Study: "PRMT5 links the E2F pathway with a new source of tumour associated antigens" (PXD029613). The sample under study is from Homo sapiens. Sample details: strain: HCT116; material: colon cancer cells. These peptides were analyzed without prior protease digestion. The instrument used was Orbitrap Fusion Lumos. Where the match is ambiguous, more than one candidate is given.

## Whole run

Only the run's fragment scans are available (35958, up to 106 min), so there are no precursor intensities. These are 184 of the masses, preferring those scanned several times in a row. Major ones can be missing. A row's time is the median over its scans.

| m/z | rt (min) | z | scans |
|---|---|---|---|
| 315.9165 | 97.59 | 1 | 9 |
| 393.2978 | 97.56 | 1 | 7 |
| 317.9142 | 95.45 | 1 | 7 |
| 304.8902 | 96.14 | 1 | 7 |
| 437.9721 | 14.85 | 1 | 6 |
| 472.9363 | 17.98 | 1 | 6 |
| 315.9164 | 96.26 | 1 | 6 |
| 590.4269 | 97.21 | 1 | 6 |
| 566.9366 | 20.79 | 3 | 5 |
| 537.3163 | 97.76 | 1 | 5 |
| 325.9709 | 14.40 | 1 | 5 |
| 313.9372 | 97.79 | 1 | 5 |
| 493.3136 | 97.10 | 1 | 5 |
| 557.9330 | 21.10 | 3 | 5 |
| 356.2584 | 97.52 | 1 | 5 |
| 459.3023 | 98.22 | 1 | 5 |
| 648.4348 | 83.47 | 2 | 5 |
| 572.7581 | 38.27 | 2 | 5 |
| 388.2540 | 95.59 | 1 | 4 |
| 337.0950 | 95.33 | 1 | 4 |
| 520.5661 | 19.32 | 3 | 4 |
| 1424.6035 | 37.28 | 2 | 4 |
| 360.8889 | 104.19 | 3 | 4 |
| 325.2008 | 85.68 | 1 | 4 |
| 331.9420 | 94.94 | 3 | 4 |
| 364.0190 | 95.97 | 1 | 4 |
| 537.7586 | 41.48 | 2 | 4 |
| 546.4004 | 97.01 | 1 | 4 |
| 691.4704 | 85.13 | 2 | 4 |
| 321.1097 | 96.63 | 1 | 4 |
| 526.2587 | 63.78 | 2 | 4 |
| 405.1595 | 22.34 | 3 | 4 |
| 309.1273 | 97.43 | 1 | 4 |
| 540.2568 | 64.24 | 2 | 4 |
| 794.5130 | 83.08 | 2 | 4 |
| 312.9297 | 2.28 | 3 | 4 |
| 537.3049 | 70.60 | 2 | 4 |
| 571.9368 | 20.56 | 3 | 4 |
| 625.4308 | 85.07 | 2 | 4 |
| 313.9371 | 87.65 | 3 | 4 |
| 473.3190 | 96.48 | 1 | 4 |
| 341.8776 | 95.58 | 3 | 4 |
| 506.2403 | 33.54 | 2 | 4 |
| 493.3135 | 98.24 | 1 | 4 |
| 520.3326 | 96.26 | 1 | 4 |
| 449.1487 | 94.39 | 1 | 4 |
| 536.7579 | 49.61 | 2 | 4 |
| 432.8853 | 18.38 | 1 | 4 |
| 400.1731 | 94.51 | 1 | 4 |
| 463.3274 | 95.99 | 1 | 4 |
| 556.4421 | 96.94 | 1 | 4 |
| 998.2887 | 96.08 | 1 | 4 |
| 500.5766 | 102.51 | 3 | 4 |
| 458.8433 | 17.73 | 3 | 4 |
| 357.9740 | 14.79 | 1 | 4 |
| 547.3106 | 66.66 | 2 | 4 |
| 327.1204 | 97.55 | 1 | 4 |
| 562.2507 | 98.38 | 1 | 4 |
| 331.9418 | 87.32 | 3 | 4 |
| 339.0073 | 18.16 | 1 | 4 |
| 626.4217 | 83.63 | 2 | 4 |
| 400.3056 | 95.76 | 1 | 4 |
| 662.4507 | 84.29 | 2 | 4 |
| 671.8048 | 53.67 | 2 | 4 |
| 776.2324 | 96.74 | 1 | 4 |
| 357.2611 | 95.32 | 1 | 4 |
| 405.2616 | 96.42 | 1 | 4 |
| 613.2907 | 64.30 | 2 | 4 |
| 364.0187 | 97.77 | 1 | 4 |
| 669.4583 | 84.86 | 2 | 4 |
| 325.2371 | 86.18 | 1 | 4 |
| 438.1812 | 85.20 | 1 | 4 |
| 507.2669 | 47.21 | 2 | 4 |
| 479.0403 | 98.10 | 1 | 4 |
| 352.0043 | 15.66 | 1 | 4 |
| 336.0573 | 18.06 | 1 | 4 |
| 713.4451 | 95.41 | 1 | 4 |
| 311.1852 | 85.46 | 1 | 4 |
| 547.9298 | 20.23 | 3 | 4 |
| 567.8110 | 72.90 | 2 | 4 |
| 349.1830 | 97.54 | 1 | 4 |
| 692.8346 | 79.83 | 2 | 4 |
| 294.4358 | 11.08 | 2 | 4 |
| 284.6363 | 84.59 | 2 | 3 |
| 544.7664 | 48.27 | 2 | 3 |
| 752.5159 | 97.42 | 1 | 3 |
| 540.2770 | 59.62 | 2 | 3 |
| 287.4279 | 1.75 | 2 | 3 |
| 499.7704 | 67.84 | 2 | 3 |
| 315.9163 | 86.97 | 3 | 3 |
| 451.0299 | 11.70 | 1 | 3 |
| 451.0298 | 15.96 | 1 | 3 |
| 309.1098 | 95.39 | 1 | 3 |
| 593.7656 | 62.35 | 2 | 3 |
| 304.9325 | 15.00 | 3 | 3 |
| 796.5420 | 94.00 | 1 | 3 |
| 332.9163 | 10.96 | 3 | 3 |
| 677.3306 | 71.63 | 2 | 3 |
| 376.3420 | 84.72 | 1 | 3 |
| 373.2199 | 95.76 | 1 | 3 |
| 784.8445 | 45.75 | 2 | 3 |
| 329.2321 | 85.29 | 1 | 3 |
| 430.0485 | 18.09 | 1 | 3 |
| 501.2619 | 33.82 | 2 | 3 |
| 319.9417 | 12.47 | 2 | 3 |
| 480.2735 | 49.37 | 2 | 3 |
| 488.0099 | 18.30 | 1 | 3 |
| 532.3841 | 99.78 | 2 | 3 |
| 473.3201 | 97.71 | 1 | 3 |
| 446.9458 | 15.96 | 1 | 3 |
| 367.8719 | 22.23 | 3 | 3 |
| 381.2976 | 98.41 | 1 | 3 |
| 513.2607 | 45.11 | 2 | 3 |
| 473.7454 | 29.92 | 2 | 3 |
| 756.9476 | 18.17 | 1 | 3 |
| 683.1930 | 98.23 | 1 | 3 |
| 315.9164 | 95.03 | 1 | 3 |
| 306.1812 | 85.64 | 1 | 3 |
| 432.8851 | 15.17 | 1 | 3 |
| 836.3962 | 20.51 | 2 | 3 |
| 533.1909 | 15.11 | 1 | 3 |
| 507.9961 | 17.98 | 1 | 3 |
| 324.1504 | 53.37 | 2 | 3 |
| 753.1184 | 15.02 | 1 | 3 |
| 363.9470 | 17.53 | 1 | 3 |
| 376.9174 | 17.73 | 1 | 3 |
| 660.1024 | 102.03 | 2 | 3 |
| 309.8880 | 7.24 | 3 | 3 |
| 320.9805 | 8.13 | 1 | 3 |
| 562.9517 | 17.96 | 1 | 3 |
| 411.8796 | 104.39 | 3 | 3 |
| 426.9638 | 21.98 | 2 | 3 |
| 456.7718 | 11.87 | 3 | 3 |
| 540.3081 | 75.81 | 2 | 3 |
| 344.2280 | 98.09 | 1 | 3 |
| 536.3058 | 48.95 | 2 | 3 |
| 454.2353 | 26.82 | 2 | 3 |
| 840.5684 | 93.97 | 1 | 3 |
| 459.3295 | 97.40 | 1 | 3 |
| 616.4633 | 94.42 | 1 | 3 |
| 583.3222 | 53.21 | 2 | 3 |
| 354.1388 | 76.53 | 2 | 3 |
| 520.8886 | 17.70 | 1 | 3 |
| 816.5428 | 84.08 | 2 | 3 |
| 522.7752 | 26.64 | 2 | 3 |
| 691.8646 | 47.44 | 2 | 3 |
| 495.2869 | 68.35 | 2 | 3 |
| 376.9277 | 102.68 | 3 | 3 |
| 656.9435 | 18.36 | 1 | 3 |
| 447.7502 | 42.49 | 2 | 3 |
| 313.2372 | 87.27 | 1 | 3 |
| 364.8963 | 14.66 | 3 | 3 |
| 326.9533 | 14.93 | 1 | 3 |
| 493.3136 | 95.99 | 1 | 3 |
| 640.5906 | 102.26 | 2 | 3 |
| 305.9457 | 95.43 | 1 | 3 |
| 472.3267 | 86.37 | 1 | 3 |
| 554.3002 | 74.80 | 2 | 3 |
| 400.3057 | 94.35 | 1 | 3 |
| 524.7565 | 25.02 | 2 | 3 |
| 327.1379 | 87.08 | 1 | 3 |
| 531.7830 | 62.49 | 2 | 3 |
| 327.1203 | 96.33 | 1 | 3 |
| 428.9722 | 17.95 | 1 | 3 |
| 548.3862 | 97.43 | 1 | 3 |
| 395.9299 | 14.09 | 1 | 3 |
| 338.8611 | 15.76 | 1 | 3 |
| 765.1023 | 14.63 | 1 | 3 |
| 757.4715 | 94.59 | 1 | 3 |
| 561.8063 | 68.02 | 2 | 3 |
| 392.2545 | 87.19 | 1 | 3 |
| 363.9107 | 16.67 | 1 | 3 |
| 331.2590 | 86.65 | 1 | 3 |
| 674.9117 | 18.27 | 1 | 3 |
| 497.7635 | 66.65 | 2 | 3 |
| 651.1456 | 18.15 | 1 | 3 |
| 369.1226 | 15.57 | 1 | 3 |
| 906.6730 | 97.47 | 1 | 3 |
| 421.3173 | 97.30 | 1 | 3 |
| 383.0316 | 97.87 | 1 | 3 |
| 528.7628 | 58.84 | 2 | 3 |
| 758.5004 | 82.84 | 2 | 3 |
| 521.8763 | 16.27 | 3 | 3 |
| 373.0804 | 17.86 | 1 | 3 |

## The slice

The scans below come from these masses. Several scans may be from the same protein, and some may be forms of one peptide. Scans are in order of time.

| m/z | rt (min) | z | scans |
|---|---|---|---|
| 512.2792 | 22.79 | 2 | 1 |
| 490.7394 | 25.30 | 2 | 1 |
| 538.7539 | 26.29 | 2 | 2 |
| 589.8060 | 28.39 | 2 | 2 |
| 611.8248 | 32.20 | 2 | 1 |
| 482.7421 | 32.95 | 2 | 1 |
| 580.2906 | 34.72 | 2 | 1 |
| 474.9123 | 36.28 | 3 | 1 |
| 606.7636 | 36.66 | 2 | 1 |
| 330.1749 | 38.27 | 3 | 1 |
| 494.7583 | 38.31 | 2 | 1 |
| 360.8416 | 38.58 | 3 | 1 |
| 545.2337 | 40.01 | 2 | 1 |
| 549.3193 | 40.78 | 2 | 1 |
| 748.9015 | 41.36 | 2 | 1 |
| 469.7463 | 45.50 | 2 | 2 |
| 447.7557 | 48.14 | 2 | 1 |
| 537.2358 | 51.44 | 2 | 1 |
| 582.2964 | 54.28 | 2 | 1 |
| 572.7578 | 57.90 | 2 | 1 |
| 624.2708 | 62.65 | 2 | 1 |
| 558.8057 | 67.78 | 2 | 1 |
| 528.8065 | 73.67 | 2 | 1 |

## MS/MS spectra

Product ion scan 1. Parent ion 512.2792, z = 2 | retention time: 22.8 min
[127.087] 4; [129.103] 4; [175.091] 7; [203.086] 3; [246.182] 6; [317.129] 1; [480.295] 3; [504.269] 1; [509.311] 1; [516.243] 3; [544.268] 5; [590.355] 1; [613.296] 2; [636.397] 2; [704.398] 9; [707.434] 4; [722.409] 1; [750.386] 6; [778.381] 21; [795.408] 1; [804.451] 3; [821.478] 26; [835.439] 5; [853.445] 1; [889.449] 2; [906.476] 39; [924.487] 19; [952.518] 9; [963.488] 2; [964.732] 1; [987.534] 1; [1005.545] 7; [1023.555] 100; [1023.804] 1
Peak assignments:
- y2 +KV, 246.182
- y4 +PH, 480.295
- y5 +R, 636.397
- y6 +A, 707.434
- y7 +N, 821.478
- y8 +M, 952.518
- b2 +AM, 203.086
- b3 +N, 317.129
- b5 +AR, 544.268
- b7 +PH, 778.381
- b8 +K, 906.476
- y7-NH3, 804.451
- b8-NH3, 889.449
- a2, 175.091
- a7, 750.386
- parent, 1023.555
Best hit: AMNARPHKV
Probability: 99%
From: Heterogeneous nuclear ribonucleoprotein A1 (HNRNPA1, P09651) (or a close relative)

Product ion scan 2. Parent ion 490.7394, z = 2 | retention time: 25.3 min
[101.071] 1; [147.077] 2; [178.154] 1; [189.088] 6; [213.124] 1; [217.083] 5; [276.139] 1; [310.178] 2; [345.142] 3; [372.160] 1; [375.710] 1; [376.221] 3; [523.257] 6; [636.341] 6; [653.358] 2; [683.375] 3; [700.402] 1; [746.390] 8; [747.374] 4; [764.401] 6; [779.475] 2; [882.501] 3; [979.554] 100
Peak assignments:
- y2 +GA, 147.077
- y4 +KT, 376.221
- y5 +M(+15.99), 523.257
- y6 +I, 636.341
- y7 +Q, 764.401
- b2 +SE, 217.083
- b3 +Q, 345.142
- y7-CH4SO, 700.402
- y7-H2O, 746.390
- y7-NH3, 747.374
- a2, 189.088
- immonium Q, 101.071
Best hit: SEQIM(+15.99)KTGA
Probability: 99%
From: Apoptosis regulator BAX (BAX, Q07812)

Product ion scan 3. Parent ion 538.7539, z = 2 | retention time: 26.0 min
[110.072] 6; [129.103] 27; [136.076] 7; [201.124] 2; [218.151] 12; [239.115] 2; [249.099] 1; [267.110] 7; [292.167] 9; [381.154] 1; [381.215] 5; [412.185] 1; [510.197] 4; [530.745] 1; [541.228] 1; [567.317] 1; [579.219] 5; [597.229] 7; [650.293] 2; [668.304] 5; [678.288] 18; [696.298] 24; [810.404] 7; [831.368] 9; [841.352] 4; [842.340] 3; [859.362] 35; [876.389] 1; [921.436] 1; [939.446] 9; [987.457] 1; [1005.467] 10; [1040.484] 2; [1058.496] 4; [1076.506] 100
Peak assignments:
- y2 +KA, 218.151
- y3 +Y, 381.215
- y5 +SV, 567.317
- y7 +NE, 810.404
- y8 +E, 939.446
- b2 +HE, 267.110
- b3 +N, 381.154
- b4 +E, 510.197
- b5 +S, 597.229
- b6 +V, 696.298
- b7 +Y, 859.362
- b8 +K, 987.457
- y2-NH3, 201.124
- y8-H2O, 921.436
- b2-H2O, 249.099
- b5-H2O, 579.219
- b6-H2O, 678.288
- b7-H2O, 841.352
- b7-NH3, 842.340
- a2, 239.115
- a6, 668.304
- a7, 831.368
- parent, 1076.506
- internal YK, 292.167
- immonium H, 110.072
- immonium Y, 136.076
Best hit: HENESVYKA
Probability: 99%
From: Importin subunit alpha-1 (KPNA2, P52292)

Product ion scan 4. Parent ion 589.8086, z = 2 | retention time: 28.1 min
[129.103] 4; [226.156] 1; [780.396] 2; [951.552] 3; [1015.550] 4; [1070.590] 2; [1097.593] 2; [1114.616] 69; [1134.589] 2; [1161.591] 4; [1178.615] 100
Peak assignments:
- b6-NH3, 780.396
- parent, 1178.615
Best hit: TRM(+15.99)RHVISY
Probability: 60%
From: Cytochrome b-c1 complex subunit 8 (UQCRQ, O14949), if the peptide is right

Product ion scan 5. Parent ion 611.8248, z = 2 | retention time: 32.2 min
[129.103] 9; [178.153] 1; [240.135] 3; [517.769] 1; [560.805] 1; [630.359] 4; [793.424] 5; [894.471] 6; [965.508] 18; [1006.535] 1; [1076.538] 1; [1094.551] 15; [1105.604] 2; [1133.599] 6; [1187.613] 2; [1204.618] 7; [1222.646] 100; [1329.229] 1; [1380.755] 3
Peak assignments:
- y6, 630.359
- y7 +Y, 793.424
- y8 +T, 894.471
- y9 +A, 965.508
- y10 +E, 1094.551
- b9^2, 517.769
- b10 +V, 1133.599
- y10-H2O, 1076.538
- b2-H2O, 240.135
- a10, 1105.604
- parent, 1222.646
Best hit: KEATYGERVVA
Probability: 99%
From: Ribonucleoside-diphosphate reductase subunit M2 (RRM2, P31350)

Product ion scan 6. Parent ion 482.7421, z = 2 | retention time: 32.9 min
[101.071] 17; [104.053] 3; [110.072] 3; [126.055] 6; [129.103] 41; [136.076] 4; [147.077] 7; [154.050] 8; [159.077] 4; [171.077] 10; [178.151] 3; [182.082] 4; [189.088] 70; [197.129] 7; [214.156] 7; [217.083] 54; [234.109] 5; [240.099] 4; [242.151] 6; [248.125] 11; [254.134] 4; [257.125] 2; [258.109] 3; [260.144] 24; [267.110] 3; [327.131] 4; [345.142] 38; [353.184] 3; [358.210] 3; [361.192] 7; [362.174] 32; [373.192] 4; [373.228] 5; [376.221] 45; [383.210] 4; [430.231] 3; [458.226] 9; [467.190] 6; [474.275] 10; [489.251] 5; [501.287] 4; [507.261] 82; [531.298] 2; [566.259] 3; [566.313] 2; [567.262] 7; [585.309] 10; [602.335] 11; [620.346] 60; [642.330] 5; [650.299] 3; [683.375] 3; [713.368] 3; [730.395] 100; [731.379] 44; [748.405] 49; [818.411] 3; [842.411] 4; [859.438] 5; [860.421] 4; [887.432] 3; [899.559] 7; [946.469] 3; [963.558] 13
Against scan 2, this peptide measures about 15.99 Da lighter. Shared peaks include scan 2's b2, b3, y2 and y4. Shifted by that mass: that scan's y5 to 507.261, y6 to 620.346, y7 to 748.405.
Peak assignments:
- y2 +GA, 147.077
- y3 +T, 248.125
- y4 +K, 376.221
- y5 +M, 507.261
- y5^2, 254.134
- y6 +I, 620.346
- y7 +Q, 748.405
- b2 +SE, 217.083
- b3 +Q, 345.142
- b4 +I, 458.226
- b7 +MKT, 818.411
- y4-H2O, 358.210
- y5-H2O, 489.251
- y6-H2O, 602.335
- y7-H2O, 730.395
- y7-NH3, 731.379
- y8-H2O, 859.438
- y8-NH3, 860.421
- b3-H2O, 327.131
- a2, 189.088
- a4, 430.231
- internal TG, 159.077
- internal QI-CO, 214.156
- internal EQ-H2O, 240.099
- internal QI, 242.151
- internal EQ, 258.109
- internal MK, 260.144
- internal MKT, 361.192
- internal QIM, 373.192
- internal IMK, 373.228
- internal IMKT, 474.275
- internal QIMK, 501.287
- immonium Q, 101.071
- immonium M, 104.053
Best hit: SEQIMKTGA
Probability: 99%
From: Apoptosis regulator BAX (BAX, Q07812)

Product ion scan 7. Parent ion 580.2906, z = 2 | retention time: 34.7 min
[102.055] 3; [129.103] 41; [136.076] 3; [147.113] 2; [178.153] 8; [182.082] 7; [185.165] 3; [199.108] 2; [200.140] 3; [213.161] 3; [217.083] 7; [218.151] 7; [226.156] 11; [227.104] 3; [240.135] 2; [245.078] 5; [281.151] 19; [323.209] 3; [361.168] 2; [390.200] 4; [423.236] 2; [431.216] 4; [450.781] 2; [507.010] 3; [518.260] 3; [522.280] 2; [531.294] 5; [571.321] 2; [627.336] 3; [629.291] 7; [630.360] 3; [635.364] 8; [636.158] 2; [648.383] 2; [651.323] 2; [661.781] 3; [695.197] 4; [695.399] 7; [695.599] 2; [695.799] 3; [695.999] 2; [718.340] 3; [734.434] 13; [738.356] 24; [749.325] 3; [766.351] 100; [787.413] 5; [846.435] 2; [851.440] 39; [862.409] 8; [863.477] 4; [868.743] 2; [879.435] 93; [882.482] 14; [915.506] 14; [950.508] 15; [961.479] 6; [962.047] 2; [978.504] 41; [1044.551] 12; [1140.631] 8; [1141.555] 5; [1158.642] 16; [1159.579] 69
Peak assignments:
- y1 +Y, 182.082
- y2 +V, 281.151
- y4 +HI, 531.294
- y6 +QQ, 787.413
- y7 +K, 915.506
- y8 +E, 1044.551
- b2 +DE, 245.078
- b5 +KQQ, 629.291
- b6 +H, 766.351
- b7 +I, 879.435
- b8 +V, 978.504
- b6-NH3, 749.325
- b7-NH3, 862.409
- b7-H2O^2, 431.216
- b8-NH3, 961.479
- a2, 217.083
- a6, 738.356
- a7, 851.440
- a8, 950.508
- parent, 1159.579
- internal IV-CO, 185.165
- internal IV, 213.161
- internal KQQH, 522.280
- immonium E, 102.055
- immonium Y, 136.076
Best hit: DEKQQHIVY
Probability: 99%
From: E3 ubiquitin-protein ligase Mdm2 (MDM2, Q00987)

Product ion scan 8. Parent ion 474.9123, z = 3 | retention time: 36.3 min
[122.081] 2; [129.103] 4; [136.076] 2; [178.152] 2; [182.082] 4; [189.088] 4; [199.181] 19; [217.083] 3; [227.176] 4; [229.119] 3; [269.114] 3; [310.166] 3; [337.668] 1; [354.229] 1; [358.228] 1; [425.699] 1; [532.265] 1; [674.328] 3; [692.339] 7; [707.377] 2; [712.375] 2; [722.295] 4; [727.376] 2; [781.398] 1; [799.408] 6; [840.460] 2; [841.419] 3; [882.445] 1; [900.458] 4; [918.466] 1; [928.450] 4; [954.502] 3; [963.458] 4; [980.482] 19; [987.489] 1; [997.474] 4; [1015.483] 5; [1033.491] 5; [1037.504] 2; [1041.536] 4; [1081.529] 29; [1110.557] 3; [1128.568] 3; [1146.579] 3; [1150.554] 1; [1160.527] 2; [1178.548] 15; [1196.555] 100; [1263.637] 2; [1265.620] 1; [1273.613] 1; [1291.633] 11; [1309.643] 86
Peak assignments:
- y1 +Y, 182.082
- y2 +S, 269.114
- y8, 980.482
- y9 +T, 1081.529
- y10 +D, 1196.555
- y11 +L, 1309.643
- b2 +LL, 227.176
- y8-NH3, 963.458
- y9-H2O^2, 532.265
- y10-H2O, 1178.548
- y11-H2O, 1291.633
- a2, 199.181
- internal DT-CO, 189.088
- internal DT, 217.083
- internal LD, 229.119
- internal PREKNS, 712.375
- immonium Y, 136.076
Best hit: LLDTPREKNSSY
Probability: 99%
From: S100P-binding protein (S100PBP, Q96BU1)

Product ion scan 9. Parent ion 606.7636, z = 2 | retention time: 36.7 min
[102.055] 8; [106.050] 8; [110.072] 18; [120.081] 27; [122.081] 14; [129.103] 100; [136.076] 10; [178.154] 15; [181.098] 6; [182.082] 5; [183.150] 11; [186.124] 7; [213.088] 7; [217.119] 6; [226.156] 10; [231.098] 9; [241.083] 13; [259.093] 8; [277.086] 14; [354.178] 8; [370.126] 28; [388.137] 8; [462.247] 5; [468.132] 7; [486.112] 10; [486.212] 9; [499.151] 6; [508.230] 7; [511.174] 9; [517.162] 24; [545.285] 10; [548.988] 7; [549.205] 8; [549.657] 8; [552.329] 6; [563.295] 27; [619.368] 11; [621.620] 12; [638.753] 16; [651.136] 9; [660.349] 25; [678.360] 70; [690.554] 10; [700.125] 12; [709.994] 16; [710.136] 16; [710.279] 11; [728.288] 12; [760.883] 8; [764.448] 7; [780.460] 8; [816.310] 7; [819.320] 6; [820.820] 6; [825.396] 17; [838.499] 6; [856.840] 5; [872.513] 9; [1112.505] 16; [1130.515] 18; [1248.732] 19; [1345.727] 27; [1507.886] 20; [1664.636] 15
Peak assignments:
- y2 +TP, 217.119
- y3 +H, 354.178
- y6 +PQV, 678.360
- y7 +M(+15.99), 825.396
- b2 +EE, 259.093
- b3 +E, 388.137
- y5-H2O, 563.295
- y6-H2O, 660.349
- b2-H2O, 241.083
- b3-H2O, 370.126
- b4-H2O, 517.162
- a1, 102.055
- a2, 231.098
- internal PQVH, 462.247
- immonium H, 110.072
Best hit: EEEM(+15.99)PQVHTP
Probability: 99%
From: DNA replication licensing factor MCM3 (MCM3, P25205)

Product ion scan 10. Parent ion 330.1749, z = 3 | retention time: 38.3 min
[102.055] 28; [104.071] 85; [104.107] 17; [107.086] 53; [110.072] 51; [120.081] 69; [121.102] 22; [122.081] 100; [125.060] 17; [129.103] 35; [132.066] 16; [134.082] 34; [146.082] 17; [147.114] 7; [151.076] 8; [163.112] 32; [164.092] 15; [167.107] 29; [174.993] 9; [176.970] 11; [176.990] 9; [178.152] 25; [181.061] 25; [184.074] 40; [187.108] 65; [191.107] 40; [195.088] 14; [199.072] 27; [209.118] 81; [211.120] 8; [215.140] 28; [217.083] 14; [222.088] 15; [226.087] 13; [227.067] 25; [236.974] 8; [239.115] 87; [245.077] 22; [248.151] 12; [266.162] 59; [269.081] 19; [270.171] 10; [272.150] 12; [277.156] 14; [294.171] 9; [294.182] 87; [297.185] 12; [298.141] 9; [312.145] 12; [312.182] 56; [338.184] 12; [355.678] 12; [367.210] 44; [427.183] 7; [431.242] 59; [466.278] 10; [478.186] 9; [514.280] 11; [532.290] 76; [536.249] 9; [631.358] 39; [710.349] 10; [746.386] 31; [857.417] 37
Peak assignments:
- y2 +KF, 294.182
- y3 +H, 431.242
- y4 +T, 532.290
- y5 +V, 631.358
- y6 +D, 746.386
- y2-NH3, 277.156
- y4-H2O, 514.280
- y7-H2O, 857.417
- a2, 215.140
- internal VTH, 338.184
- internal THK, 367.210
- internal VTHK, 466.278
- immonium E, 102.055
- immonium H, 110.072
- immonium F, 120.081
Best hit: LEDVTHKF
Probability: 99%
From: Inositol polyphosphate multikinase (IPMK, Q8NFU5)

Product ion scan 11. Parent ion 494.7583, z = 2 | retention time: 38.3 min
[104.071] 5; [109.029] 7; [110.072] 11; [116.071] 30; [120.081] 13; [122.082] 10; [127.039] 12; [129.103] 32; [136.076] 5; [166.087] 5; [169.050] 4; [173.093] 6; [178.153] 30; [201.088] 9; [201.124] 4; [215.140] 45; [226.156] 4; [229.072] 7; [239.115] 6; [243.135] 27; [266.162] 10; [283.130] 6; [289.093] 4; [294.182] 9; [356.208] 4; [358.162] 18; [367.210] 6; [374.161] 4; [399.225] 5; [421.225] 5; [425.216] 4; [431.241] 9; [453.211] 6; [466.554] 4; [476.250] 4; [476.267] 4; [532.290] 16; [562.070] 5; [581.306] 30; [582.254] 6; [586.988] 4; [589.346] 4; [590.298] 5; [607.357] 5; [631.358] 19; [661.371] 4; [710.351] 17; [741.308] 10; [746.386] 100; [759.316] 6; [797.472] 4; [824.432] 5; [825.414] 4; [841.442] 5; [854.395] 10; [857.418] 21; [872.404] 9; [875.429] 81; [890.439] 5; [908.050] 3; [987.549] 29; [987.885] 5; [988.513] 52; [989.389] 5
Same neutral mass as scan 10, in a different charge state and at about the same time. The peaks in common include that scan's y2, y3, y4, y5 and y6.
Peak assignments:
- y1 +F, 166.087
- y2 +K, 294.182
- y3 +H, 431.241
- y4 +T, 532.290
- y5 +V, 631.358
- y6 +D, 746.386
- y7 +E, 875.429
- b2 +LE, 243.135
- b3 +D, 358.162
- y7-H2O, 857.418
- a2, 215.140
- parent, 988.513
- internal VT, 201.124
- internal TH, 239.115
- internal HK, 266.162
- internal THK, 367.210
- internal DVTH, 453.211
- immonium H, 110.072
- immonium F, 120.081
Best hit: LEDVTHKF
Probability: 99%
From: Inositol polyphosphate multikinase (IPMK, Q8NFU5)

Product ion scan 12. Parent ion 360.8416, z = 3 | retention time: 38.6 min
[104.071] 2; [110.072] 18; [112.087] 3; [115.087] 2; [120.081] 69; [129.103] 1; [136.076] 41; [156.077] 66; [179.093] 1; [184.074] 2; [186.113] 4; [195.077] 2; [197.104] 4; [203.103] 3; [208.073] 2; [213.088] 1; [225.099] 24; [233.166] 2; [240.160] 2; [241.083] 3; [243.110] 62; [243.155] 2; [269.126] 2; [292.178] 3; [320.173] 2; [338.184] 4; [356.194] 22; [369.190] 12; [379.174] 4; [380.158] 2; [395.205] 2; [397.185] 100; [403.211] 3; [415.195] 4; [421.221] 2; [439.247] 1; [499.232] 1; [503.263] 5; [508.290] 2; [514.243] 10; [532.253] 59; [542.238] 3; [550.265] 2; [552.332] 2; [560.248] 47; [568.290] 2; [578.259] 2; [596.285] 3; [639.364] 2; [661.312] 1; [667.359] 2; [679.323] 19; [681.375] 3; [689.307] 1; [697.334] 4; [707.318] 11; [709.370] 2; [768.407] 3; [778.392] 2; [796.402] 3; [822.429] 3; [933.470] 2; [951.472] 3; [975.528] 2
Peak assignments:
- y1 +H, 156.077
- y2 +S, 243.110
- y3 +I, 356.194
- y4 +F, 503.263
- y6 +RY, 822.429
- y7 +E, 951.472
- b3 +EER, 415.195
- b4 +Y, 578.259
- y2-H2O, 225.099
- y3-H2O, 338.184
- b2-H2O, 241.083
- b3-H2O, 397.185
- b4-H2O, 560.248
- b5-H2O, 707.318
- a4, 550.265
- internal RY-CO, 292.178
- internal RY, 320.173
- internal ERYF, 596.285
- immonium H, 110.072
- immonium R-NH3, 112.087
- immonium F, 120.081
- immonium Y, 136.076
Best hit: EERYFISH
Probability: 99%
From: Ribonucleoside-diphosphate reductase subunit M2 (RRM2, P31350)

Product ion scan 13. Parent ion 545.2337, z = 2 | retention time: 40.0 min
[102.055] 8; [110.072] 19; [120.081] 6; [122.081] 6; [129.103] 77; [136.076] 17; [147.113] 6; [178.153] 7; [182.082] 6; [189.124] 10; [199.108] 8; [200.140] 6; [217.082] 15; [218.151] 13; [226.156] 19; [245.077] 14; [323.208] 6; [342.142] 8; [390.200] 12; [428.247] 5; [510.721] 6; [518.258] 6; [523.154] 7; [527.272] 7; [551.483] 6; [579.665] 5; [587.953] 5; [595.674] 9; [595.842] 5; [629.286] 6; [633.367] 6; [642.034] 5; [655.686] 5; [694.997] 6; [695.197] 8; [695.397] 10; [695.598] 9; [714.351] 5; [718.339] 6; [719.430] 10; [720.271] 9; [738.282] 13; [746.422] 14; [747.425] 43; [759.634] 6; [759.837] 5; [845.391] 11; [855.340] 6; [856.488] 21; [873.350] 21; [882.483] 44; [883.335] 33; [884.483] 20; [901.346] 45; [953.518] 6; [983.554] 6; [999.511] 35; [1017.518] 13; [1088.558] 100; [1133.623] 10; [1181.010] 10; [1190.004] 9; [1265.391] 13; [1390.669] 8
Peak assignments:
- y2 +VA, 189.124
- y6, 714.351
- y7 +M, 845.391
- b2 +DE, 245.077
- b4 +MM(+15.99), 523.154
- b6 +KS, 738.282
- b7 +Y, 901.346
- b6-H2O, 720.271
- b7-H2O, 883.335
- a2, 217.082
- a7, 873.350
- immonium E, 102.055
- immonium Y, 136.076
Best hit: DEMM(+15.99)KSYVA
Probability: 95%
From: DNA-dependent protein kinase catalytic subunit (PRKDC, P78527)

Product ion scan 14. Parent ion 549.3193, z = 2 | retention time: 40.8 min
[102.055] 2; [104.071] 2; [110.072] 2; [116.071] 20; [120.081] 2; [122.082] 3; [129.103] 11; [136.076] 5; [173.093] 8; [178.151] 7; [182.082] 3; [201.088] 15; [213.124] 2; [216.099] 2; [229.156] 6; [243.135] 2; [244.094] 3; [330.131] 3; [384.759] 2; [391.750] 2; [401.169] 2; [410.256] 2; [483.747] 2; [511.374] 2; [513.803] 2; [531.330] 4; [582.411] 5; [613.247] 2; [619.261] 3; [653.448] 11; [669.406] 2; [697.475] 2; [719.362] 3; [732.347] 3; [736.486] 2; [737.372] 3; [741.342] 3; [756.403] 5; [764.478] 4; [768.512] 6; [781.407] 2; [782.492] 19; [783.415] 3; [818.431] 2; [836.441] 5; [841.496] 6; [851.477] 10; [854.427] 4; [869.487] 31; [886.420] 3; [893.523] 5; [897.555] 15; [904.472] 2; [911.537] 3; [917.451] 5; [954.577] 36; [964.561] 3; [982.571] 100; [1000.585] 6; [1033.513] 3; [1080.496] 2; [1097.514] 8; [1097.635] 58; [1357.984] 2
Peak assignments:
- y1 +P, 116.071
- y2 +L, 229.156
- y6, 697.475
- y7 +A, 768.512
- y7^2, 384.759
- y8 +E, 897.555
- y9^2 +E, 513.803
- b2 +AE, 201.088
- b3 +E, 330.131
- b4 +A, 401.169
- b7 +ARK, 756.403
- b8 +L, 869.487
- b9 +L, 982.571
- b8-H2O, 851.477
- b9-H2O, 964.561
- a2, 173.093
- a8, 841.496
- a9, 954.577
- parent, 1097.635
- internal RKLL, 511.374
- immonium E, 102.055
Best hit: AEEAARKLLP
Probability: 99%
From: ER degradation-enhancing alpha-mannosidase-like protein 2 (EDEM2, Q9BV94)

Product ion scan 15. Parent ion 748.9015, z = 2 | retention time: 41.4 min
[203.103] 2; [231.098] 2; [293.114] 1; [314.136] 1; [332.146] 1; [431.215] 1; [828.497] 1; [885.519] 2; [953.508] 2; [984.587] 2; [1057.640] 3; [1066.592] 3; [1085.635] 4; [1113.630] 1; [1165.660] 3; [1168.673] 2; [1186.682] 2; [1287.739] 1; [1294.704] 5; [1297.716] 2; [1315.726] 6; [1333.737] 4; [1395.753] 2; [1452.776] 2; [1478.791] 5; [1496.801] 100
Peak assignments:
- y8, 953.508
- y9 +I, 1066.592
- y10 +V, 1165.660
- y11 +E, 1294.704
- y12 +T, 1395.753
- b2 +TT, 203.103
- b3 +E, 332.146
- b4 +V, 431.215
- b7 +IRK, 828.497
- b8 +G, 885.519
- b10 +SI, 1085.635
- b11 +T, 1186.682
- b12 +E, 1315.726
- y2-H2O, 293.114
- b3-H2O, 314.136
- b11-H2O, 1168.673
- b12-H2O, 1297.716
- a10, 1057.640
- a12, 1287.739
- parent, 1496.801
Best hit: TTEVIRKGSITEY
Probability: 99%
From: BCL2/adenovirus E1B 19 kDa protein-interacting protein 2 (BNIP2, Q12982)

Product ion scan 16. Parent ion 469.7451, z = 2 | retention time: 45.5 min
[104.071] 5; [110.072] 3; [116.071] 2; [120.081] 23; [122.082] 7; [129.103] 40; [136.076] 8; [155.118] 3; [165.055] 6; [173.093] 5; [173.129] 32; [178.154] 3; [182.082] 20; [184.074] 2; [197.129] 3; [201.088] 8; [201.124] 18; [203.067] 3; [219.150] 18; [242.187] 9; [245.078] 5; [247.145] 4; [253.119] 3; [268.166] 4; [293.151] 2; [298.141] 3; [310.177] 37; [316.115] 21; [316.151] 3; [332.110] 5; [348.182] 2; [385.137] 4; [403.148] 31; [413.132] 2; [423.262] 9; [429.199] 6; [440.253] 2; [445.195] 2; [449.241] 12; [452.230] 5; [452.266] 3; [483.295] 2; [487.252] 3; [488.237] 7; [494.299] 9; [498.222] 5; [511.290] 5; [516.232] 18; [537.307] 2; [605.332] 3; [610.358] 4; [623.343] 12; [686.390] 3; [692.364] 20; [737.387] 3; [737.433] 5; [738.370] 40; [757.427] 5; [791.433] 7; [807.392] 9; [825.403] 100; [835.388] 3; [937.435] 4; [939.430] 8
Peak assignments:
- y1 +Y, 182.082
- y2 +K, 310.177
- y3 +I, 423.262
- y4 +A, 494.299
- y5 +E, 623.343
- y6 +D, 738.370
- y7 +S, 825.403
- b2 +LS, 201.124
- b3 +D, 316.151
- b4 +E, 445.195
- b5 +A, 516.232
- y2-NH3, 293.151
- y5-H2O, 605.332
- y7-H2O, 807.392
- b3-H2O, 298.141
- b5-H2O, 498.222
- a2, 173.129
- a5, 488.237
- internal EA-CO, 173.093
- internal EA, 201.088
- internal SD, 203.067
- internal IK, 242.187
- internal DE, 245.078
- internal DEA, 316.115
- internal SDE, 332.110
- internal SDEA, 403.148
- internal DEAI, 429.199
- immonium Y, 136.076
Best hit: LSDEAIKY
Probability: 99%
From: Transport and Golgi organization protein 1 homolog (MIA3, Q5JRA6)

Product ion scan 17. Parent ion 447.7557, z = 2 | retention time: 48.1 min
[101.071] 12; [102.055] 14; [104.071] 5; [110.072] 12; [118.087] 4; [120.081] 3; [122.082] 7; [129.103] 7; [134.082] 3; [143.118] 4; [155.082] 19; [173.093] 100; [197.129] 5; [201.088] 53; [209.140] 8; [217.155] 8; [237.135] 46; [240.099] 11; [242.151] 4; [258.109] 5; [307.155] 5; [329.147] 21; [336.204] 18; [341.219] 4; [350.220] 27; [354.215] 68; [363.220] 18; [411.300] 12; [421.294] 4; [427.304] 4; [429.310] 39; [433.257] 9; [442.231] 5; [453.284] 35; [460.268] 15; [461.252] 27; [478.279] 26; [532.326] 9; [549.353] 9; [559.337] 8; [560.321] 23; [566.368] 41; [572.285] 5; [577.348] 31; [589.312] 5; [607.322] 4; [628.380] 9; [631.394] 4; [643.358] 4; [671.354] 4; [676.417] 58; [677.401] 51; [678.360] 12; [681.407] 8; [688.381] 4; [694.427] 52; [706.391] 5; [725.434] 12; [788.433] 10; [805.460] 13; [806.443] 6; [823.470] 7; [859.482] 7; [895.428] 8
Peak assignments:
- y1 +V, 118.087
- y2 +V, 217.155
- y3 +H, 354.215
- y4 +V, 453.284
- y5 +L, 566.368
- y6 +Q, 694.427
- y7 +E, 823.470
- b2 +AE, 201.088
- b3 +Q, 329.147
- b4 +L, 442.231
- b6 +VH, 678.360
- y3-H2O, 336.204
- y6-NH3, 677.401
- y7-H2O, 805.460
- y7-NH3, 806.443
- a2, 173.093
- internal VH-CO, 209.140
- internal VH, 237.135
- internal EQ-H2O, 240.099
- internal QL, 242.151
- internal EQ, 258.109
- internal QLV, 341.219
- internal LVH, 350.220
- internal QLVH, 478.279
- immonium Q, 101.071
- immonium E, 102.055
- immonium H, 110.072
Best hit: AEQLVHVV
Probability: 99%
From: Intermembrane lipid transfer protein VPS13B (VPS13B, Q7Z7G8)

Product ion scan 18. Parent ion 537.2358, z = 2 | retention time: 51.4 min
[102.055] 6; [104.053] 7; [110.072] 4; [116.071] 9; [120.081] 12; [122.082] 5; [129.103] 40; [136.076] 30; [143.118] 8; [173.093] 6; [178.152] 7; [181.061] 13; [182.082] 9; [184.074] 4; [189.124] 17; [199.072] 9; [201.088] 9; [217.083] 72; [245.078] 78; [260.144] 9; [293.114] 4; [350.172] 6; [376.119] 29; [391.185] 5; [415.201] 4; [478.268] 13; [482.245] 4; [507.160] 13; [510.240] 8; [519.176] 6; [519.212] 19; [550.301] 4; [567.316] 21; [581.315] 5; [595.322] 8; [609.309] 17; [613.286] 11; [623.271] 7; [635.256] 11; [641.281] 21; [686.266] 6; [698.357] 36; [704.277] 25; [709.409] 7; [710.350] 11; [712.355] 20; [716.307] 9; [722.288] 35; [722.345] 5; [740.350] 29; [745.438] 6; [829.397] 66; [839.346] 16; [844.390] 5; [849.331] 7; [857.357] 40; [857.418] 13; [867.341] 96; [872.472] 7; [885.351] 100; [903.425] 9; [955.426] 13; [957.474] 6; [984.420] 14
Against scan 13, the neutral mass is about 16.00 Da lighter. The peaks in common include scan 13's b2 and y2. Shifted by that mass: scan 13's b4 to 507.160, b6 to 722.288, b7 to 885.351, y6 to 698.357, y7 to 829.397.
Peak assignments:
- y2 +VA, 189.124
- y5 +KSY, 567.316
- y6 +M, 698.357
- y7 +M, 829.397
- y7^2, 415.201
- b2 +DE, 245.078
- b3 +M, 376.119
- b4 +M, 507.160
- b5 +K, 635.256
- b6 +S, 722.288
- b7 +Y, 885.351
- b8 +V, 984.420
- b6-H2O, 704.277
- b7-H2O, 867.341
- a2, 217.083
- a7, 857.357
- internal MK, 260.144
- internal SYV, 350.172
- internal MMK, 391.185
- internal KSYV, 478.268
- internal MKSY, 510.240
- immonium E, 102.055
- immonium M, 104.053
- immonium Y, 136.076
Best hit: DEMMKSYVA
Probability: 99%
From: DNA-dependent protein kinase catalytic subunit (PRKDC, P78527)

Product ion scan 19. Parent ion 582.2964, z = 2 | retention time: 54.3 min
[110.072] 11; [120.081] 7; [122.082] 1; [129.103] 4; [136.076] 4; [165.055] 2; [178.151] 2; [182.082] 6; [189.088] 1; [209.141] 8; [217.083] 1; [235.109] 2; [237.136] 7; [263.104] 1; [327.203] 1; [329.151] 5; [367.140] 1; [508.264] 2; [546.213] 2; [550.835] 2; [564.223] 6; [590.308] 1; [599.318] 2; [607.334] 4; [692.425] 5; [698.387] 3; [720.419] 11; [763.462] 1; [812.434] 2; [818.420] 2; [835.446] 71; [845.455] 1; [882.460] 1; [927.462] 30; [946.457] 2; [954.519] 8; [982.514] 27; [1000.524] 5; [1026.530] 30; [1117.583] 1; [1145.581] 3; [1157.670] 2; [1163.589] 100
Peak assignments:
- y1 +Y, 182.082
- y2 +F, 329.151
- y6, 812.434
- y7 +D, 927.462
- y8 +V, 1026.530
- b2 +HV, 237.136
- b4 +DR, 508.264
- b5 +V, 607.334
- b6 +I, 720.419
- b7 +D, 835.446
- b8 +F, 982.514
- b5-NH3, 590.308
- b7-NH3, 818.420
- a2, 209.141
- a6, 692.425
- a8, 954.519
- parent, 1163.589
- internal DF-CO, 235.109
- internal DF, 263.104
- immonium H, 110.072
- immonium F, 120.081
- immonium Y, 136.076
Best hit: HVDRVIDFY
Probability: 99%
From: Kynurenine/alpha-aminoadipate aminotransferase, mitochondrial (AADAT, Q8N5Z0)

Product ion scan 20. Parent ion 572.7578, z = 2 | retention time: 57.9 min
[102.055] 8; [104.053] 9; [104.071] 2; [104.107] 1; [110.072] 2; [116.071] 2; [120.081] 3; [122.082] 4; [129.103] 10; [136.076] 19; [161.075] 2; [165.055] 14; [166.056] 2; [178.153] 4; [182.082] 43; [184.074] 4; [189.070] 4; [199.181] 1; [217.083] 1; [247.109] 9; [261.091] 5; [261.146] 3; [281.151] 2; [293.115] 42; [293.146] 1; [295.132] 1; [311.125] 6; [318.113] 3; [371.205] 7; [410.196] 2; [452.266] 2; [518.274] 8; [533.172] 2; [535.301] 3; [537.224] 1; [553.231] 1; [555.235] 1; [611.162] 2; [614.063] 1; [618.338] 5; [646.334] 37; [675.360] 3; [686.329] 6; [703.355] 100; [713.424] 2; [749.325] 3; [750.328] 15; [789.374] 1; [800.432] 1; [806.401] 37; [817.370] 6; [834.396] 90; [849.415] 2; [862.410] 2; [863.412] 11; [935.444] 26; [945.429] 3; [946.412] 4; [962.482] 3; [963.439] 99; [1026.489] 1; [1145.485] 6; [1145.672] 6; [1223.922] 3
Peak assignments:
- y1 +Y, 182.082
- y2 +E, 311.125
- b3 +RVD, 371.205
- b4 +F, 518.274
- b5 +Q, 646.334
- b6 +G, 703.355
- b7 +M, 834.396
- b8 +E, 963.439
- y2-H2O, 293.115
- b6-NH3, 686.329
- b7-NH3, 817.370
- b8-H2O, 945.429
- b8-NH3, 946.412
- a5, 618.338
- a6, 675.360
- a7, 806.401
- a8, 935.444
- internal GM-CO, 161.075
- internal GM, 189.070
- internal ME, 261.091
- internal GME, 318.113
- immonium E, 102.055
- immonium M, 104.053
- immonium F, 120.081
- immonium Y, 136.076
Best hit: RVDFQGMEY
Probability: 99%
From: Eukaryotic peptide chain release factor subunit 1 (ETF1, P62495)

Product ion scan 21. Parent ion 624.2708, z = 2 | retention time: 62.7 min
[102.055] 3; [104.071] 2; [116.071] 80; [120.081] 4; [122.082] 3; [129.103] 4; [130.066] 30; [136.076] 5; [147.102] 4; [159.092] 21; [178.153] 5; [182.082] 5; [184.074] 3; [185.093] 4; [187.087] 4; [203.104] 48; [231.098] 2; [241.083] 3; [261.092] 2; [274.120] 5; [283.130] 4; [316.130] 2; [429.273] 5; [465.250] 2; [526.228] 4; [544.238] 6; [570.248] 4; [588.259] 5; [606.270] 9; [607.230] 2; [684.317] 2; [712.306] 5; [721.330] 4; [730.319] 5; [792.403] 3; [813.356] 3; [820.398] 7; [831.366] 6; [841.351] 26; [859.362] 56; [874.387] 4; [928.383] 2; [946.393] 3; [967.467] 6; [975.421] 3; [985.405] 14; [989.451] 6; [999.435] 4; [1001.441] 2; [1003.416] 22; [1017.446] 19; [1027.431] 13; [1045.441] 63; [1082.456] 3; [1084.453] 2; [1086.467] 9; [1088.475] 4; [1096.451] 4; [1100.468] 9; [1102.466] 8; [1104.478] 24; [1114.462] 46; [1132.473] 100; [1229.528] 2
Peak assignments:
- y1 +P, 116.071
- y2 +S, 203.104
- y7, 989.451
- b4, 544.238
- b5 +W, 730.319
- b6 +E, 859.362
- b7 +W, 1045.441
- b8 +S, 1132.473
- y2-H2O, 185.093
- b2-H2O, 241.083
- b4-H2O, 526.228
- b5-H2O, 712.306
- b6-H2O, 841.351
- b7-H2O, 1027.431
- b8-H2O, 1114.462
- a1, 102.055
- a2, 231.098
- a6, 831.366
- a7, 1017.446
- a8, 1104.478
- internal WS, 274.120
- internal WE, 316.130
- immonium W, 159.092
Best hit: EEERWEWSP
Probability: 99%
From: SERTA domain-containing protein 3 (SERTAD3, Q9UJW9)

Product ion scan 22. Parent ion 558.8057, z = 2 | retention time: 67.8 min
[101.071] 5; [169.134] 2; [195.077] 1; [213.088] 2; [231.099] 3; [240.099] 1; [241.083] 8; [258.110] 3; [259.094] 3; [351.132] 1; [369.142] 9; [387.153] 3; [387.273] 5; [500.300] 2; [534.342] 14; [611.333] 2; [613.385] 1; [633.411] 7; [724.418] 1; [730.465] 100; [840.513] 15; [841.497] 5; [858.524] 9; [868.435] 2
Peak assignments:
- y3 +RLV, 387.273
- y4 +F, 534.342
- y5 +V, 633.411
- y6 +P, 730.465
- y7 +Q, 858.524
- b2 +EE, 259.094
- b3 +Q, 387.153
- y7-NH3, 841.497
- b2-H2O, 241.083
- b3-H2O, 369.142
- b7-H2O, 868.435
- a2, 231.099
- internal EQ-H2O, 240.099
- internal EQ, 258.110
- internal PVFR, 500.300
- internal PVFRL, 613.385
- immonium Q, 101.071
Best hit: EEQPVFRLV
Probability: 99%
From: Protein SAAL1 (SAAL1, Q96ER3)

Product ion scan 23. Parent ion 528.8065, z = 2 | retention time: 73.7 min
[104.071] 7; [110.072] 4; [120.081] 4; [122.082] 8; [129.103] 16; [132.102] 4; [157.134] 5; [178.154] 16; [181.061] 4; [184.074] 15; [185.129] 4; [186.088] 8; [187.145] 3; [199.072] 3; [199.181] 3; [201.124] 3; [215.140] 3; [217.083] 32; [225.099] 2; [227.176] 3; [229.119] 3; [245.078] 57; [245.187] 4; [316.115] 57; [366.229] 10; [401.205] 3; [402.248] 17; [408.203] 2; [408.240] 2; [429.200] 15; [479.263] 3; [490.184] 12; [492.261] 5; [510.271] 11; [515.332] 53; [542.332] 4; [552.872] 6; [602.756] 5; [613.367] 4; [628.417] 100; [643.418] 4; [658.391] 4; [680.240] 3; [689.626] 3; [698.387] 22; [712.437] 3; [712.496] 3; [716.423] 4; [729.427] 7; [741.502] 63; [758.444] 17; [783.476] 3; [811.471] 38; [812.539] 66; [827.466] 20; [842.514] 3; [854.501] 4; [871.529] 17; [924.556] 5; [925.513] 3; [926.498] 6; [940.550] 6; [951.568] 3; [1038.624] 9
Peak assignments:
- y1 +L, 132.102
- y3 +RN, 402.248
- y4 +I, 515.332
- y5 +L, 628.417
- y6 +L, 741.502
- y7 +A, 812.539
- b2 +DE, 245.078
- b3 +A, 316.115
- b4 +L, 429.200
- b7 +LIR, 811.471
- b8 +N, 925.513
- y2-NH3, 229.119
- y8-NH3, 924.556
- a2, 217.083
- a4, 401.205
- a7, 783.476
- internal AL-CO, 157.134
- internal AL, 185.129
- internal LL-CO, 199.181
- internal LL, 227.176
Best hit: DEALLIRNL
Probability: 99%
From: Unconventional myosin-Vb (MYO5B, Q9ULV0)

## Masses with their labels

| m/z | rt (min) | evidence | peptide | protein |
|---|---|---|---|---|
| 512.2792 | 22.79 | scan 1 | AMNARPHKV | HNRNPA1 (or a close relative) |
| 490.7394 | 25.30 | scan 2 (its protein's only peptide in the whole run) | SEQIM(+15.99)KTGA | BAX (rests on one peptide) |
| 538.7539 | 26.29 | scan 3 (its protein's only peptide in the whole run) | HENESVYKA | KPNA2 (rests on one peptide) |
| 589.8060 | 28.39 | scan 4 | TRM(+15.99)RHVISY (uncertain) | UQCRQ, if the peptide is right |
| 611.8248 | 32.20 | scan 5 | KEATYGERVVA | RRM2 |
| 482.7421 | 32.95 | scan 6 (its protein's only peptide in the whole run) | SEQIMKTGA | BAX (rests on one peptide) |
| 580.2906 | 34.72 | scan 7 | DEKQQHIVY | MDM2 |
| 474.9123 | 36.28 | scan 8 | LLDTPREKNSSY | S100PBP |
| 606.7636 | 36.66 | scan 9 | EEEM(+15.99)PQVHTP | MCM3 |
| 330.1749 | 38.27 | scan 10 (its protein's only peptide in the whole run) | LEDVTHKF | IPMK (rests on one peptide) |
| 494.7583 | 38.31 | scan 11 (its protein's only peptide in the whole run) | LEDVTHKF | IPMK (rests on one peptide) |
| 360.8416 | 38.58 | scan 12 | EERYFISH | RRM2 |
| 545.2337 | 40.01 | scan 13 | DEMM(+15.99)KSYVA | PRKDC |
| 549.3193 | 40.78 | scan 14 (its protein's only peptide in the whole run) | AEEAARKLLP | EDEM2 (rests on one peptide) |
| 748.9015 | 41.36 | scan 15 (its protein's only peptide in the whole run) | TTEVIRKGSITEY | BNIP2 (rests on one peptide) |
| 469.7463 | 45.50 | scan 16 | LSDEAIKY | MIA3 |
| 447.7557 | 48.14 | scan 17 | AEQLVHVV | VPS13B |
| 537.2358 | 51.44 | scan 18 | DEMMKSYVA | PRKDC |
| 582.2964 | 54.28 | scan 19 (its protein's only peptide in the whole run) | HVDRVIDFY | AADAT (rests on one peptide) |
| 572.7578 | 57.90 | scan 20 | RVDFQGMEY | ETF1 |
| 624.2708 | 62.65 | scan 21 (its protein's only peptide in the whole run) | EEERWEWSP | SERTAD3 (rests on one peptide) |
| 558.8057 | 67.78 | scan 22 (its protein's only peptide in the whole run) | EEQPVFRLV | SAAL1 (rests on one peptide) |
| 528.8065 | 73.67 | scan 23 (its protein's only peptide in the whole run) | DEALLIRNL | MYO5B (rests on one peptide) |

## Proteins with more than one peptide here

- Scans 5 and 12: 2 peptides of Ribonucleoside-diphosphate reductase subunit M2 (RRM2, P31350). These scans cover residues 122-129 and 217-227 of its 389 residues.